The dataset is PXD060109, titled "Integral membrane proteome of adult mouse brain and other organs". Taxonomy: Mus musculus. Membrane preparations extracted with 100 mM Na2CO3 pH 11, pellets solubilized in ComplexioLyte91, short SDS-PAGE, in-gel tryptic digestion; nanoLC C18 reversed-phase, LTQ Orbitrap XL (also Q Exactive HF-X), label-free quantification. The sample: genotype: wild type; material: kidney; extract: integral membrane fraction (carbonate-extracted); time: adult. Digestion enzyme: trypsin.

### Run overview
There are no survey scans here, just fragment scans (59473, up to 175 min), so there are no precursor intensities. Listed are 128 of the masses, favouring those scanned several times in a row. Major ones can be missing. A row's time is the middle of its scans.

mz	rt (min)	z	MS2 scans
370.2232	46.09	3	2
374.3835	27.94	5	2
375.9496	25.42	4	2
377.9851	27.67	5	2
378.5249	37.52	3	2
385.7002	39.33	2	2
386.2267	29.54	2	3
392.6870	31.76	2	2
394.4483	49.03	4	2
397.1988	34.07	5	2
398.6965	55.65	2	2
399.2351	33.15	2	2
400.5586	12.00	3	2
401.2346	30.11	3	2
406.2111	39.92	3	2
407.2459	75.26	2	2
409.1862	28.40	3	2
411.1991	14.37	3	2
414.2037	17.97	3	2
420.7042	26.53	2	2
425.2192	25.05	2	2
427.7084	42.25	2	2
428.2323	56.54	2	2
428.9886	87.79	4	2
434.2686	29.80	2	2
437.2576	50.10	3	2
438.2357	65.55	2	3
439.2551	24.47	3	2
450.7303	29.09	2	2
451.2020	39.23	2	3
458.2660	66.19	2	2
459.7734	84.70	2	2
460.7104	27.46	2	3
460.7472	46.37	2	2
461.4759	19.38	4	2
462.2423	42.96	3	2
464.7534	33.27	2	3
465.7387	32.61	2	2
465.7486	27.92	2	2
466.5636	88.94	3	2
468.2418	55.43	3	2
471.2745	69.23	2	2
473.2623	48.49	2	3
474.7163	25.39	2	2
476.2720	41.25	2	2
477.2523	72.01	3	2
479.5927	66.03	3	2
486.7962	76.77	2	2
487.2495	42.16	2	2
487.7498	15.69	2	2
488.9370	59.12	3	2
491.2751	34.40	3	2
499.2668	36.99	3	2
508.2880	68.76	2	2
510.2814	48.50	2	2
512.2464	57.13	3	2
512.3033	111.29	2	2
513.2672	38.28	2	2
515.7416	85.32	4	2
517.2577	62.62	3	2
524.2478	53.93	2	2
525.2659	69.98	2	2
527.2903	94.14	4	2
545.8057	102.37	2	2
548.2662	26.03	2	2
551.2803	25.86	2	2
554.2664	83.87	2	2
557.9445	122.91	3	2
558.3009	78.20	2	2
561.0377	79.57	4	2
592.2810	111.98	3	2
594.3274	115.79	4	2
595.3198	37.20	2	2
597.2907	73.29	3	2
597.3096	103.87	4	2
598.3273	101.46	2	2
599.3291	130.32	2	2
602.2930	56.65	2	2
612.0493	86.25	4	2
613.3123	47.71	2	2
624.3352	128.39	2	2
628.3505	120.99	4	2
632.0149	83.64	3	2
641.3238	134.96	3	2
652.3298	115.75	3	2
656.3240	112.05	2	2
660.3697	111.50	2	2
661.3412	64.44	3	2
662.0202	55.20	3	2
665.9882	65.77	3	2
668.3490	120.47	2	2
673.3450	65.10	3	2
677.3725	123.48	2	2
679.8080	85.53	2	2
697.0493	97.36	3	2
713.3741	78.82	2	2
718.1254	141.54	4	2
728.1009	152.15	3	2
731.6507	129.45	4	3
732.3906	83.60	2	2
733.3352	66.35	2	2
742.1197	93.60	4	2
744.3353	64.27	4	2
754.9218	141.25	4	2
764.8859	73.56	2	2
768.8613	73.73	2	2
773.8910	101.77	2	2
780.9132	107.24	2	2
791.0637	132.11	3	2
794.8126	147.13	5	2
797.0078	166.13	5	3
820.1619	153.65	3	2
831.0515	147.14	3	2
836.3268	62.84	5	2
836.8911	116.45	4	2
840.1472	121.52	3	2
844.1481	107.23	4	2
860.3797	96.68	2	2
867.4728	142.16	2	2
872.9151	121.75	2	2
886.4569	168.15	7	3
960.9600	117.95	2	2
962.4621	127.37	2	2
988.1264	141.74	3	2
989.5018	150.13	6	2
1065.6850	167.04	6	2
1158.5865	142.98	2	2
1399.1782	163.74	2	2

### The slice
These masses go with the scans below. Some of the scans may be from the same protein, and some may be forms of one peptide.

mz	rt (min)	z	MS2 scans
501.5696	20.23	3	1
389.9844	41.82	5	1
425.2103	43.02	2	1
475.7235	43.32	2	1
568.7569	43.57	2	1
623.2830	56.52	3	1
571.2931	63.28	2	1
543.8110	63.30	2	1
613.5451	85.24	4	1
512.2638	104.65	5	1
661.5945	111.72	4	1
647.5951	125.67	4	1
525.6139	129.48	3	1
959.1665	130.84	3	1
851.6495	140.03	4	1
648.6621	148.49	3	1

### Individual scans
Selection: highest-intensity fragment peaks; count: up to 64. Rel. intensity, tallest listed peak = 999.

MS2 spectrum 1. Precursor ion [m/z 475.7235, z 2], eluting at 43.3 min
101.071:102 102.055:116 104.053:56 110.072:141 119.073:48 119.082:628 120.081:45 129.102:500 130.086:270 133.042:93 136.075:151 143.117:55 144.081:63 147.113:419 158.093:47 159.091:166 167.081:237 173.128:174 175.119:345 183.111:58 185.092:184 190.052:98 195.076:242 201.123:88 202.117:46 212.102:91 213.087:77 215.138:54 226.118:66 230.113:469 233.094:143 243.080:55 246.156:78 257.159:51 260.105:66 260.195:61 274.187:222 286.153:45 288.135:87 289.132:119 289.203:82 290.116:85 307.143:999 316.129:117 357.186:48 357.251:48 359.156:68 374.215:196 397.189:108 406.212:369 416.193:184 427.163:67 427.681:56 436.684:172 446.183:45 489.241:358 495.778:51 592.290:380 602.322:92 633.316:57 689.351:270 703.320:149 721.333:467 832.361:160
Call: TQEWVC(cam)K [firm, 99%]
Peak labels: immonium Q (101.07) | immonium E (102.06) | y1-18 (129.10) | y1-17 (130.09) | immonium C(cam) (133.04) | y1 (147.11) | immonium W (159.09) | a2 (202.12) | b2-18 (212.10) | b2-17 (213.09) | b2 (230.11) | int VC(cam) (260.11) | int WV (286.15) | y4-17^2 (288.14) | y2-18 (289.13) | y2-17 (290.12) | y2 (307.14) | int EW (316.13) | b3 (359.16) | y3 (406.21) | y6-18^2 (416.19) | int WVC(cam) (446.18) | y4 (592.29) | y5-18 (703.32) | y5 (721.33) | y6-17 (832.36)

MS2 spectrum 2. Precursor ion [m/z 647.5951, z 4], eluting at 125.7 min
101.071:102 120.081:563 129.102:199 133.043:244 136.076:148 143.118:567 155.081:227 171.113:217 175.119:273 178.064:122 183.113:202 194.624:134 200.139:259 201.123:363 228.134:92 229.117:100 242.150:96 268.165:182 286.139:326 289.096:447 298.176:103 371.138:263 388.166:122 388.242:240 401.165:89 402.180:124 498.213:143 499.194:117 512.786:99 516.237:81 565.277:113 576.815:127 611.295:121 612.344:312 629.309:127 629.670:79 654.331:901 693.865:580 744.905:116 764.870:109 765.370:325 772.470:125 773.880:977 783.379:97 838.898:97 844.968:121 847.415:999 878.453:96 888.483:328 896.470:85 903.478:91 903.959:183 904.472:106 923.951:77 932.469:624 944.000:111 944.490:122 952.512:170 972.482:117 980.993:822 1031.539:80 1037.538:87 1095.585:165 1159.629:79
Call: GIDLGDIQSSIESIKQTQEEIKR [good, 90%]
Peak labels: immonium Q (101.07) | a2 (143.12) | b2 (171.11) | y1 (175.12) | y3-17^2 (200.14) | b3 (286.14) | y12^2 (744.91) | y14^2 (844.97) | y15^2 (888.48) | y7 (903.48) | y16-17^2 (944.00) | y16^2 (952.51) | y8 (1031.54) | y9 (1159.63)
Probably co-isolated: QVC(cam)QLPGLFC(cam)YAQHIASIDGRR, 4+, precursor 648.08. Ions: b2 (228.13) | b3 (388.17) | y3 (388.24) | b5 (629.31) | b7 (783.38) | b8 (896.47)

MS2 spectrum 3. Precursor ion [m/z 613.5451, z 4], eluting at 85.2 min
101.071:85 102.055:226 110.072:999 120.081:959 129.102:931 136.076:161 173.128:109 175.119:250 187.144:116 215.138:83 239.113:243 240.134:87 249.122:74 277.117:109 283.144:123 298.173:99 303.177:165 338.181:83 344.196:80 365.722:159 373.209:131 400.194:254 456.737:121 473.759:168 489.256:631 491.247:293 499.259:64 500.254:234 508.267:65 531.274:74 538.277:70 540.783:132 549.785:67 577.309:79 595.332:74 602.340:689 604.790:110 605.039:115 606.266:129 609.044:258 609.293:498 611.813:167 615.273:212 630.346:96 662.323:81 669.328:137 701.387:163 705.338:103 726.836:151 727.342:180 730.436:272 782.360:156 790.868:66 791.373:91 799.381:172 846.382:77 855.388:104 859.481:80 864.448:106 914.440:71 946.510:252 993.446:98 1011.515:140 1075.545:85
Call: HTVKFEEQDDFESEKLWQR [firm, 99%]
Peak labels: immonium Q (101.07) | immonium E (102.06) | immonium H (110.07) | immonium F (120.08) | y1 (175.12) | b2 (239.11) | int FE-28 (249.12) | int FE (277.12) | b5-18^2 (298.17) | y2 (303.18) | b3 (338.18) | y5^2 (365.72) | y7^2 (473.76) | y3 (489.26) | b8-18^2 (491.25) | y8^2 (538.28) | b5-18 (595.33) | y4 (602.34) | b10-18^2 (606.27) | prec-18^4 (609.04) | prec-17^4 (609.29) | y9^2 (611.81) | b10^2 (615.27) | y10^2 (669.33) | y16^3 (705.34) | y11^2 (726.84) | y11^2 isotope (727.34) | y5 (730.44) | y12-17^2 (782.36) | y12^2 (790.87) | y12^2 isotope (791.37) | y13-18^2 (846.38) | y13^2 (855.39) | y6 (859.48) | y7 (946.51) | y15^2 (993.45) | y8 (1075.55)

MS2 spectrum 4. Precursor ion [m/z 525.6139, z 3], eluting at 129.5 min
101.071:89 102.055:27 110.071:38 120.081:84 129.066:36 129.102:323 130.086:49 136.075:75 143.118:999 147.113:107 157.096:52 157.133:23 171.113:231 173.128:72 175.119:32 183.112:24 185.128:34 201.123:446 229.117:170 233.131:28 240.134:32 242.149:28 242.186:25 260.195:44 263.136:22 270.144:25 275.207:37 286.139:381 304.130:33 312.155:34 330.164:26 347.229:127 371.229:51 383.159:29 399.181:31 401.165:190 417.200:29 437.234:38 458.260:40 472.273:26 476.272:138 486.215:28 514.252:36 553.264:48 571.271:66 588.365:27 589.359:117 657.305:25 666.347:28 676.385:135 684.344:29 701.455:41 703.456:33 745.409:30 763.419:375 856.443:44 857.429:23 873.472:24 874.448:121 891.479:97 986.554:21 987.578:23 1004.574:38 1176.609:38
Call: GIDLGDIQSSIESIK [firm, 99%]
Peak labels: immonium Q (101.07) | immonium E (102.06) | y1-18 (129.10) | y1-17 (130.09) | a2 (143.12) | y1 (147.11) | b2 (171.11) | int SI-28 (173.13) | int SI-18 (183.11) | int SI (201.12) | int ID (229.12) | int IQ (242.15) | y2-18 (242.19) | y2 (260.20) | b3 (286.14) | int SIE-18 (312.16) | int SIE (330.16) | y3 (347.23) | int DLGD (401.17) | int SSIE (417.20) | y8-18^2 (437.23) | y4-18 (458.26) | y4 (476.27) | b6-18 (553.26) | b6 (571.27) | y5 (589.36) | b7-18 (666.35) | y6 (676.39) | y7-18 (745.41) | y7 (763.42) | y8-18 (873.47) | y8-17 (874.45) | y8 (891.48) | y9-18 (986.55) | y11 (1176.61)

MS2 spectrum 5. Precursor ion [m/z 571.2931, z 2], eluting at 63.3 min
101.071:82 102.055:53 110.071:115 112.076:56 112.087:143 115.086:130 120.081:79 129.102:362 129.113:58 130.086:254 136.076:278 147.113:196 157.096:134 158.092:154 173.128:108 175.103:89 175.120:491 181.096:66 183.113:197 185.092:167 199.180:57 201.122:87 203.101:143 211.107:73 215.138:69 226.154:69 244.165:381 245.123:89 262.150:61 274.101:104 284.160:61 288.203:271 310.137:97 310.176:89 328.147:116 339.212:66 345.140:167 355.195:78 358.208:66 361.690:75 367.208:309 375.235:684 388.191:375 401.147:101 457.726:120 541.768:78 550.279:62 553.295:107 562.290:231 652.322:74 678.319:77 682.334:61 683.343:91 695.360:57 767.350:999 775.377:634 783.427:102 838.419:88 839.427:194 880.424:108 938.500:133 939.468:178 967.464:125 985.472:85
Call: (pyro)-QVRPGMDLSR [firm, 99%]
Peak labels: immonium Q (101.07) | immonium R-17 (112.09) | immonium R (129.11) | y1-17 (158.09) | int LS-28 (173.13) | y1 (175.12) | a2 (183.11) | int LS (201.12) | b2 (211.11) | y2-17 (245.12) | y2 (262.15) | a3 (339.21) | y3-17 (358.21) | b3 (367.21) | y3 (375.24) | y7^2 (388.19) | int PGMD (401.15) | y8-17^2 (457.73) | prec-18^2 (562.29) | b6 (652.32) | y6 (678.32) | b7 (767.35) | y7 (775.38) | b8 (880.42) | a9 (939.47) | b9 (967.46)

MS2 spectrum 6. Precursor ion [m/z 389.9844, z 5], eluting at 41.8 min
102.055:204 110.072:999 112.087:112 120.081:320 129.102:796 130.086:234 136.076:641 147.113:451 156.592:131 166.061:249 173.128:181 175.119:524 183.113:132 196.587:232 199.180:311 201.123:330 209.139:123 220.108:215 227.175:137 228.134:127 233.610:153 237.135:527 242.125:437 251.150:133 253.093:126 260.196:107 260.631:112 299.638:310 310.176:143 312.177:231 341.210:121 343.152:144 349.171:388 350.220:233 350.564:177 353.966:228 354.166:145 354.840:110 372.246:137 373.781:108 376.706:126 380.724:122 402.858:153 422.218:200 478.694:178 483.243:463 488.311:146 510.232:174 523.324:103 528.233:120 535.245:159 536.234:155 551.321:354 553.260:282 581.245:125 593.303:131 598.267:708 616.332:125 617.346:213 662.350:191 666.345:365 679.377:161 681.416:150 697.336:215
Call: VHLENM(ox)GSHDIVDGNHR [firm, 99%]
Peak labels: immonium E (102.06) | immonium H (110.07) | immonium R-17 (112.09) | y2^2 (156.59) | y1 (175.12) | a2 (209.14) | y4-17^2 (233.61) | b2 (237.14) | y4^2 (242.13) | y5^2 (299.64) | y2 (312.18) | y6^2 (349.17) | b3 (350.22) | y9^3 (354.84) | y11^3 (402.86) | y4 (483.24) | y5-17 (581.25) | b5 (593.30) | y5 (598.27) | y6 (697.34)

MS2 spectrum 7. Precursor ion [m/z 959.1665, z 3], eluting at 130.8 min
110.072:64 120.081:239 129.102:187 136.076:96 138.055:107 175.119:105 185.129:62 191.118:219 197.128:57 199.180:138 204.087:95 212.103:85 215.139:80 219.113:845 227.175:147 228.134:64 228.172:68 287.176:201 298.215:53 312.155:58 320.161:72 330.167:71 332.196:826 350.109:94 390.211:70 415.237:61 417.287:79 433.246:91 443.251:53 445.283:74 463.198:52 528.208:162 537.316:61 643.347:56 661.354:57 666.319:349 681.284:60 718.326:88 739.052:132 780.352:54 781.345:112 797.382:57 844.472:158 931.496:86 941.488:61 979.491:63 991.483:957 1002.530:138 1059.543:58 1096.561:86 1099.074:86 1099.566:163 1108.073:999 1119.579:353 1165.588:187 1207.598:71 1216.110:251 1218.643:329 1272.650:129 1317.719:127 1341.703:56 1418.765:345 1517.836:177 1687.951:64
Call: FAILTDPNSNDGLVTVVKPIDFETNR [firm, 99%]
Peak labels: immonium F (120.08) | y1 (175.12) | int AI (185.13) | a2 (191.12) | int LT-18 (197.13) | int IL-28 (199.18) | int PN (212.10) | int LT (215.14) | b2 (219.11) | int IL (227.18) | int VK (228.17) | int AIL (298.22) | int LTD-18 (312.16) | int LTD (330.17) | b3 (332.20) | y3 (390.21) | a4 (417.29) | int ILTD (443.25) | b4 (445.28) | int PNSND (528.21) | b6-18 (643.35) | b6 (661.35) | y5 (666.32) | y6 (781.35) | y15^2 (844.47) | y8 (991.48) | y18^2 (1002.53) | y19^2 (1059.54) | y20-18^2 (1099.07) | y20-17^2 (1099.57) | y20^2 (1108.07) | y9 (1119.58) | y21^2 (1165.59) | y22-17^2 (1207.60) | y22^2 (1216.11) | y10 (1218.64) | y23^2 (1272.65) | y11 (1317.72) | y12 (1418.77) | y13 (1517.84) | y15 (1687.95)

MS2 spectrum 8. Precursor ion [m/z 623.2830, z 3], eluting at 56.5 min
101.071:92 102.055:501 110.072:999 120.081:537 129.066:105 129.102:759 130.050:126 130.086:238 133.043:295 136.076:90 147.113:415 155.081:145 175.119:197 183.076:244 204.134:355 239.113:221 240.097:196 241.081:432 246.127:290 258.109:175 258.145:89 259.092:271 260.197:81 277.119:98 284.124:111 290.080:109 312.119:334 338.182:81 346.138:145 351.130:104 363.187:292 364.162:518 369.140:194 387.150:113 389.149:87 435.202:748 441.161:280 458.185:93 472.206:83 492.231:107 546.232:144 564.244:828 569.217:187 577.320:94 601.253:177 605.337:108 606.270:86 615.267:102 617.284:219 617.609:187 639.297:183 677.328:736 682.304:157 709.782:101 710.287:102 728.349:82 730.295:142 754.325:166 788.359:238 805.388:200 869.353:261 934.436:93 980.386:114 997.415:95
Against scan 3, this peptide measures about 583.32 Da lighter. Recurring here: that scan's b2 and b3. Shifted by that mass: scan 3's y5 to 147.11 (y1 here), y7 to 363.19 (y3 here), y8 to 492.23 (y4 here).
Call: HTVKFEEQDDFESEK [firm, 99%]
Peak labels: immonium Q (101.07) | immonium E (102.06) | immonium H (110.07) | immonium F (120.08) | y1-18 (129.10) | y1-17 (130.09) | y1 (147.11) | b2 (239.11) | y2-18 (258.15) | b3 (338.18) | y3 (363.19) | int EEQ-18 (369.14) | int EEQ (387.15) | y4 (492.23) | b10-18^2 (606.27) | prec-18^3 (617.28) | prec-17^3 (617.61) | y5 (639.30) | y6 (754.33) | y7 (869.35) | y8-17 (980.39) | y8 (997.42)

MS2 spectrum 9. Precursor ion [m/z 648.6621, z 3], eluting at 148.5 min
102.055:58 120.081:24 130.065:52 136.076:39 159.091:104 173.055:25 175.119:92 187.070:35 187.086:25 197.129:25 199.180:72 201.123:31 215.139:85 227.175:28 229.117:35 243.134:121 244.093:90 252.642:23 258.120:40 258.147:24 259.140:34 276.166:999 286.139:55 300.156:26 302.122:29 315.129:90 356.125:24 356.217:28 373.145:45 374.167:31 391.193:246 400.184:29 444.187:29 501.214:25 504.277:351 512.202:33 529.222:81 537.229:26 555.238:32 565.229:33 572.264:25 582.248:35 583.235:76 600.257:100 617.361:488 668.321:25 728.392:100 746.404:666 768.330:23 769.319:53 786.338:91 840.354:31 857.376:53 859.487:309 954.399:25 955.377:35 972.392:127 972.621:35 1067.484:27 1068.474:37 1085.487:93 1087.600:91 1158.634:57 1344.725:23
Call: DGLNEAWADLLELIDTR [firm, 99%]
Peak labels: immonium E (102.06) | immonium W (159.09) | b2 (173.06) | y1 (175.12) | int AD (187.07) | int LL-28 (199.18) | int DL-28 (201.12) | int LE-28 (215.14) | int LL (227.18) | int DL (229.12) | int LE (243.13) | int NE (244.09) | y4^2 (252.64) | a3 (258.15) | y2-17 (259.14) | y2 (276.17) | b3 (286.14) | int ADL (300.16) | int NEA (315.13) | int LLE (356.22) | y3-17 (374.17) | y3 (391.19) | b4 (400.18) | int AWAD (444.19) | y4 (504.28) | b5-17 (512.20) | b5 (529.22) | a6 (572.26) | b6-18 (582.25) | b6-17 (583.24) | b6 (600.26) | y5 (617.36) | y6-18 (728.39) | y6 (746.40) | b7-18 (768.33) | b7-17 (769.32) | b7 (786.34) | b8-17 (840.35) | b8 (857.38) | y7 (859.49) | b9-18 (954.40) | b9-17 (955.38) | b10-18 (1067.48) | b10 (1085.49) | y9 (1087.60) | y10 (1158.63) | y11 (1344.73)

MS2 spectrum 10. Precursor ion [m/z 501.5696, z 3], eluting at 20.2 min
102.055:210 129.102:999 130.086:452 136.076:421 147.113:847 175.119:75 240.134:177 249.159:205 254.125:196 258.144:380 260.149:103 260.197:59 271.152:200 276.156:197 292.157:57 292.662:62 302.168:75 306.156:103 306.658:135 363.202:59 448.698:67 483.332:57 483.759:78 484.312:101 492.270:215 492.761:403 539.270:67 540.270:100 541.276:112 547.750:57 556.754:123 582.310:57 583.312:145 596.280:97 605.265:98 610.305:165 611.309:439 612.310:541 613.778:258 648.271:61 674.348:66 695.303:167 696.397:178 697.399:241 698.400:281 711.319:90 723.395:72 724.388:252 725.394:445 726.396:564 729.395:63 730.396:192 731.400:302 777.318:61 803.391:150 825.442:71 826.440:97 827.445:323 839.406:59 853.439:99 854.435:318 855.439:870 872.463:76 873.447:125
Call: LYNGSEKDSSTSSK [firm, 99%]
Peak labels: immonium E (102.06) | y1-18 (129.10) | y1-17 (130.09) | immonium Y (136.08) | y1 (147.11) | a2 (249.16) | a3 (363.20) | y11-18^2 (547.75) | y11^2 (556.75) | y6 (596.28) | y12-17^2 (605.27) | y12^2 (613.78) | y13^2 (695.30) | y7 (711.32) | y8 (839.41)

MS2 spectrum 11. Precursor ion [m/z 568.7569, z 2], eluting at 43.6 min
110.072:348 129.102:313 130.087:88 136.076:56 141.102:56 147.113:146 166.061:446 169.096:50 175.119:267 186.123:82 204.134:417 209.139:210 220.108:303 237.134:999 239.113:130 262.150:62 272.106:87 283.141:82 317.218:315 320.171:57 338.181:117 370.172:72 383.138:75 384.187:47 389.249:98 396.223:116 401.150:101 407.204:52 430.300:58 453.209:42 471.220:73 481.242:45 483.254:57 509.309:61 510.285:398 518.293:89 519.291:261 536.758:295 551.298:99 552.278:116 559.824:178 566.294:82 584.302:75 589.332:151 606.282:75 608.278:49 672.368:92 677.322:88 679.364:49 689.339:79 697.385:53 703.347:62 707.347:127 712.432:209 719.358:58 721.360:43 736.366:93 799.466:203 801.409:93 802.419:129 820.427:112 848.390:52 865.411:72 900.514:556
Call: C(pyrocam)KEM(ox)AELTR [tentative, 40%]; or something unlisted [tentative, 60%]
Peak labels: y1 (175.12) | b2 (272.11) | b3-18 (383.14) | y3 (389.25) | b3 (401.15) | y4 (518.29) | prec-64^2 (536.76) | y5 (589.33) | y6-64 (672.37) | y6 (736.37) | y7-64 (801.41) | y7-17 (848.39) | y7 (865.41)

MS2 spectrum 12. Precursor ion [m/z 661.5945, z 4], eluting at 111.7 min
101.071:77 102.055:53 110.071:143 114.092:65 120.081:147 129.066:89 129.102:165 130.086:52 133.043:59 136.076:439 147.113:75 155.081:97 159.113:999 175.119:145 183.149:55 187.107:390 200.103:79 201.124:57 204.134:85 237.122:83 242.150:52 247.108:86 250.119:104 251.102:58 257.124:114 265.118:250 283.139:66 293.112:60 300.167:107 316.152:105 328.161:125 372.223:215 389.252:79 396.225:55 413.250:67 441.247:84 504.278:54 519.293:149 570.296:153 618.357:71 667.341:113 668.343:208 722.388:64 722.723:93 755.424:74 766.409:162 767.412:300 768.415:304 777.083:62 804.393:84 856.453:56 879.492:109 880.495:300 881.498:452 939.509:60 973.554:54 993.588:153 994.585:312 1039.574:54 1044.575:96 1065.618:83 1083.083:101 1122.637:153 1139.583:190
Call: SVEYSTVVRPIC(cam)LPDATHVFPAGK [firm, 99%]
Peak labels: immonium E (102.06) | immonium H (110.07) | immonium F (120.08) | y1-18 (129.10) | y1-17 (130.09) | immonium C(cam) (133.04) | immonium Y (136.08) | y1 (147.11) | a2 (159.11) | b2 (187.11) | int TV (201.12) | y2 (204.13) | int YS (251.10) | int EY-28 (265.12) | int EY (293.11) | b3 (316.15) | y4 (372.22) | y5 (519.29) | y11^2 (570.30) | y6 (618.36) | y20^3 (722.39) | y20^3 isotope (722.72) | y7 (755.42) | y17^2 (939.51) | y19^2 (1039.57) | y20^2 (1083.08) | y11 (1139.58)
Probably co-isolated: GAAGALLVYDITR, 2+, precursor 660.37. Ions: b2 (129.07) | y1 (175.12) | b3 (200.10) | b4 (257.12) | b5 (328.16) | y3 (389.25) | b6 (441.25) | y4 (504.28) | y5 (667.34) | y6 (766.41) | y7 (879.49) | b11 (1044.58)

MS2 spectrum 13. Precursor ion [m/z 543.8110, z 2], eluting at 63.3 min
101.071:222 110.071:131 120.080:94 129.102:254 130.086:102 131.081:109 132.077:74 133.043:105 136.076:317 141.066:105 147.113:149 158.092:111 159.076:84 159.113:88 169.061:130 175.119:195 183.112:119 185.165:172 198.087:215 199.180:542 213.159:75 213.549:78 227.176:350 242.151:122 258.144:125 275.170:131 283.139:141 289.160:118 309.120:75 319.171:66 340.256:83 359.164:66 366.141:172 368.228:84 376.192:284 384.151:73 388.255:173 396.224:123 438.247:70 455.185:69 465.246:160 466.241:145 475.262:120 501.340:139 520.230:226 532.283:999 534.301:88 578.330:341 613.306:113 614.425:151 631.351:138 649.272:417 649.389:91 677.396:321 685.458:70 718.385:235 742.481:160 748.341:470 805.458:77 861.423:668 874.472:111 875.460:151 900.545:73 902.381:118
Call: EGGTGALILQK [good, 90%]
Peak labels: immonium Q (101.07) | y1-18 (129.10) | y1-17 (130.09) | y1 (147.11) | a2 (159.08) | b2-18 (169.06) | y2-17 (258.14) | y2 (275.17) | b5-18 (384.15) | y3 (388.26) | b6-18 (455.19) | y4 (501.34) | y5 (614.43) | y6 (685.46) | y7 (742.48) | y9 (900.55)
Probably co-isolated: LIIVEGC(cam)QR, 2+, precursor 544.30. Ions: y1 (175.12) | b2 (227.18) | y4 (520.23) | y5 (649.27) | y6 (748.34) | y7 (861.42)

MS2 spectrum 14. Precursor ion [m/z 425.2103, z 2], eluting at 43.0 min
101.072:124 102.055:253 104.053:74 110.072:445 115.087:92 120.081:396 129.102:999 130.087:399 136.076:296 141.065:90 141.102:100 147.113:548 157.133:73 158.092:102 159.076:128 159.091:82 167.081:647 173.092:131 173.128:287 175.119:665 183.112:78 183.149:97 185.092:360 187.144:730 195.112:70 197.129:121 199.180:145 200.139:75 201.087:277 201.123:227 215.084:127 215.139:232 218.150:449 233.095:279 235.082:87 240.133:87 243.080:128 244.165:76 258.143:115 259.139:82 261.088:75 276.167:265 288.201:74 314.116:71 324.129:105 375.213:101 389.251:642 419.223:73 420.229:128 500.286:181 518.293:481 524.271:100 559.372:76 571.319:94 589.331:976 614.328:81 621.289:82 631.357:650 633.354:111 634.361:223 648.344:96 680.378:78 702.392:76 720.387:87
Call: EMAELTR [firm, 99%]
Peak labels: a1 (102.06) | immonium M (104.05) | y1-17 (158.09) | y1 (175.12) | a2 (233.10) | b2-18 (243.08) | y2-17 (259.14) | b2 (261.09) | y2 (276.17) | b3-18 (314.12) | y3 (389.25) | y4-18 (500.29) | y4 (518.29) | y5-18 (571.32) | y5 (589.33)

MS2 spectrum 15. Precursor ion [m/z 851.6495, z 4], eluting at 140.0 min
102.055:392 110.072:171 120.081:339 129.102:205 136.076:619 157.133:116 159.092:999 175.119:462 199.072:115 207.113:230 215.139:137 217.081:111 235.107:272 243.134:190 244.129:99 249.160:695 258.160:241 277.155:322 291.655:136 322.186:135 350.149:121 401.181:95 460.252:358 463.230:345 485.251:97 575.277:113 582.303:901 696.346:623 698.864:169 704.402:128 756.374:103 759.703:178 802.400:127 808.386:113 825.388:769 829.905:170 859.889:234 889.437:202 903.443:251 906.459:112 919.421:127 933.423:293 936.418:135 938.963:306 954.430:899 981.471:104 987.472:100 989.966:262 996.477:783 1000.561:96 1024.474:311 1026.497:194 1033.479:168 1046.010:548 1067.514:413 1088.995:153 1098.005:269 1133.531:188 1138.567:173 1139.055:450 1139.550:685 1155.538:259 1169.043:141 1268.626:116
Call: SFLDKLSDYYYHADFLSEAALEENPYFR [firm, 99%]
Peak labels: immonium E (102.06) | immonium H (110.07) | immonium F (120.08) | immonium Y (136.08) | y1 (175.12) | int SE-18 (199.07) | a2 (207.11) | int LE-28 (215.14) | int SE (217.08) | b2 (235.11) | int LE (243.13) | int DK (244.13) | y4^2 (291.66) | y2 (322.19) | y3 (485.25) | y4 (582.30) | y5 (696.35) | b6 (704.40) | y6 (825.39) | b14^2 (859.89) | b8-17 (889.44) | b8 (906.46) | b15^2 (933.42) | y7-18 (936.42) | y7 (954.43) | b16^2 (989.97) | b17-18^2 (1024.47) | b17^2 (1033.48) | y8 (1067.51) | b18-18^2 (1089.00) | b18^2 (1098.01) | b19^2 (1133.53) | y9 (1138.57) | b20^2 (1169.04)
Probably co-isolated: LYWVDAFFDKIEHSNLDGLDR, 3+, precursor 851.75. Ions: b2 (277.16) | y4 (460.25) | y5 (575.28) | y9 (1026.50) | y10 (1155.54) | y11 (1268.63)

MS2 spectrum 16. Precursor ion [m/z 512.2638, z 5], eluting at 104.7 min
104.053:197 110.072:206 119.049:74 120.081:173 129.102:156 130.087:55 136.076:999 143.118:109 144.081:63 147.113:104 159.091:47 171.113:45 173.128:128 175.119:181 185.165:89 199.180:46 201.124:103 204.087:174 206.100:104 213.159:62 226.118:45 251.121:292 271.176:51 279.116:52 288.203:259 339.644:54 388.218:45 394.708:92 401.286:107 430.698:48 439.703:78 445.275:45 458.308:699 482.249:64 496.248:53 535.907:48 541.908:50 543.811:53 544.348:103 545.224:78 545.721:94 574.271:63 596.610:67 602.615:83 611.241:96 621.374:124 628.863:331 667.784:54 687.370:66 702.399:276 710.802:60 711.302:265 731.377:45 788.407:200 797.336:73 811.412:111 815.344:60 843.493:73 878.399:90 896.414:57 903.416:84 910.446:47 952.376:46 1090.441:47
Call: EGKEHDLSISSDSTHVTLYGLLR [good, 90%]
Peak labels: immonium H (110.07) | immonium Y (136.08) | y1 (175.12) | y2-17 (271.18) | y2 (288.20) | b6-18^2 (339.64) | y3 (401.29) | b8-18^2 (439.70) | y4 (458.31) | b9-18^2 (496.25) | b15^3 (541.91) | y5 (621.37) | y13^2 (731.38) | b8-18 (878.40) | b8 (896.41) | b17-18^2 (903.42)

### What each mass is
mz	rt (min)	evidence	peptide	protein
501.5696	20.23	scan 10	LYNGSEKDSSTSSK	Osbpl8
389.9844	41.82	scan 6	VHLENM(ox)GSHDIVDGNHR	Sptbn1 (or a close relative)
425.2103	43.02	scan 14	EMAELTR	Sptbn1 (or a close relative)
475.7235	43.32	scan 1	TQEWVC(cam)K	Osbpl8
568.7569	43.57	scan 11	C(pyrocam)KEM(ox)AELTR (only a guess)	Sptbn1, if the peptide is right
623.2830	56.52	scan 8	HTVKFEEQDDFESEK	Osbpl8
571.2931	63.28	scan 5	(pyro)-QVRPGMDLSR	Osbpl8
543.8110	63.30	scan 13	EGGTGALILQK	St14
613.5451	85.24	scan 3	HTVKFEEQDDFESEKLWQR	Osbpl8
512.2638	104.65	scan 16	EGKEHDLSISSDSTHVTLYGLLR	Osbpl8
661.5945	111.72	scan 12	SVEYSTVVRPIC(cam)LPDATHVFPAGK	St14
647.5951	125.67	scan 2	GIDLGDIQSSIESIKQTQEEIKR	Osbpl8
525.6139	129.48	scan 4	GIDLGDIQSSIESIK	Osbpl8
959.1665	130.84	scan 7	FAILTDPNSNDGLVTVVKPIDFETNR	Cdh2
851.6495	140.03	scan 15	SFLDKLSDYYYHADFLSEAALEENPYFR	Osbpl8
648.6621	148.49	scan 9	DGLNEAWADLLELIDTR	Sptbn1

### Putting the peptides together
- Scans 1, 2, 3, 4, 5, 8, 10, 15 and 16: 9 peptides of Oxysterol-binding protein-related protein 8 (Osbpl8, B9EJ86). These scans cover residues 101-114, 277-299, 413-422, 434-461, 671-689, 724-730 and 824-846 of its 889 residues.
- Scans 6, 9 and 14: 3 peptides of Spectrin beta chain, non-erythrocytic 1 (Sptbn1, Q62261). These scans cover residues 128-144, 833-839 and 1781-1797 of its 2363 residues. 2 of the peptides could also come from a close relative. Scan 11 may belong here too.
- Scans 12 and 13: 2 peptides of Suppressor of tumorigenicity 14 protein homolog (St14, P56677). These scans cover residues 720-743 and 755-765 of its 855 residues.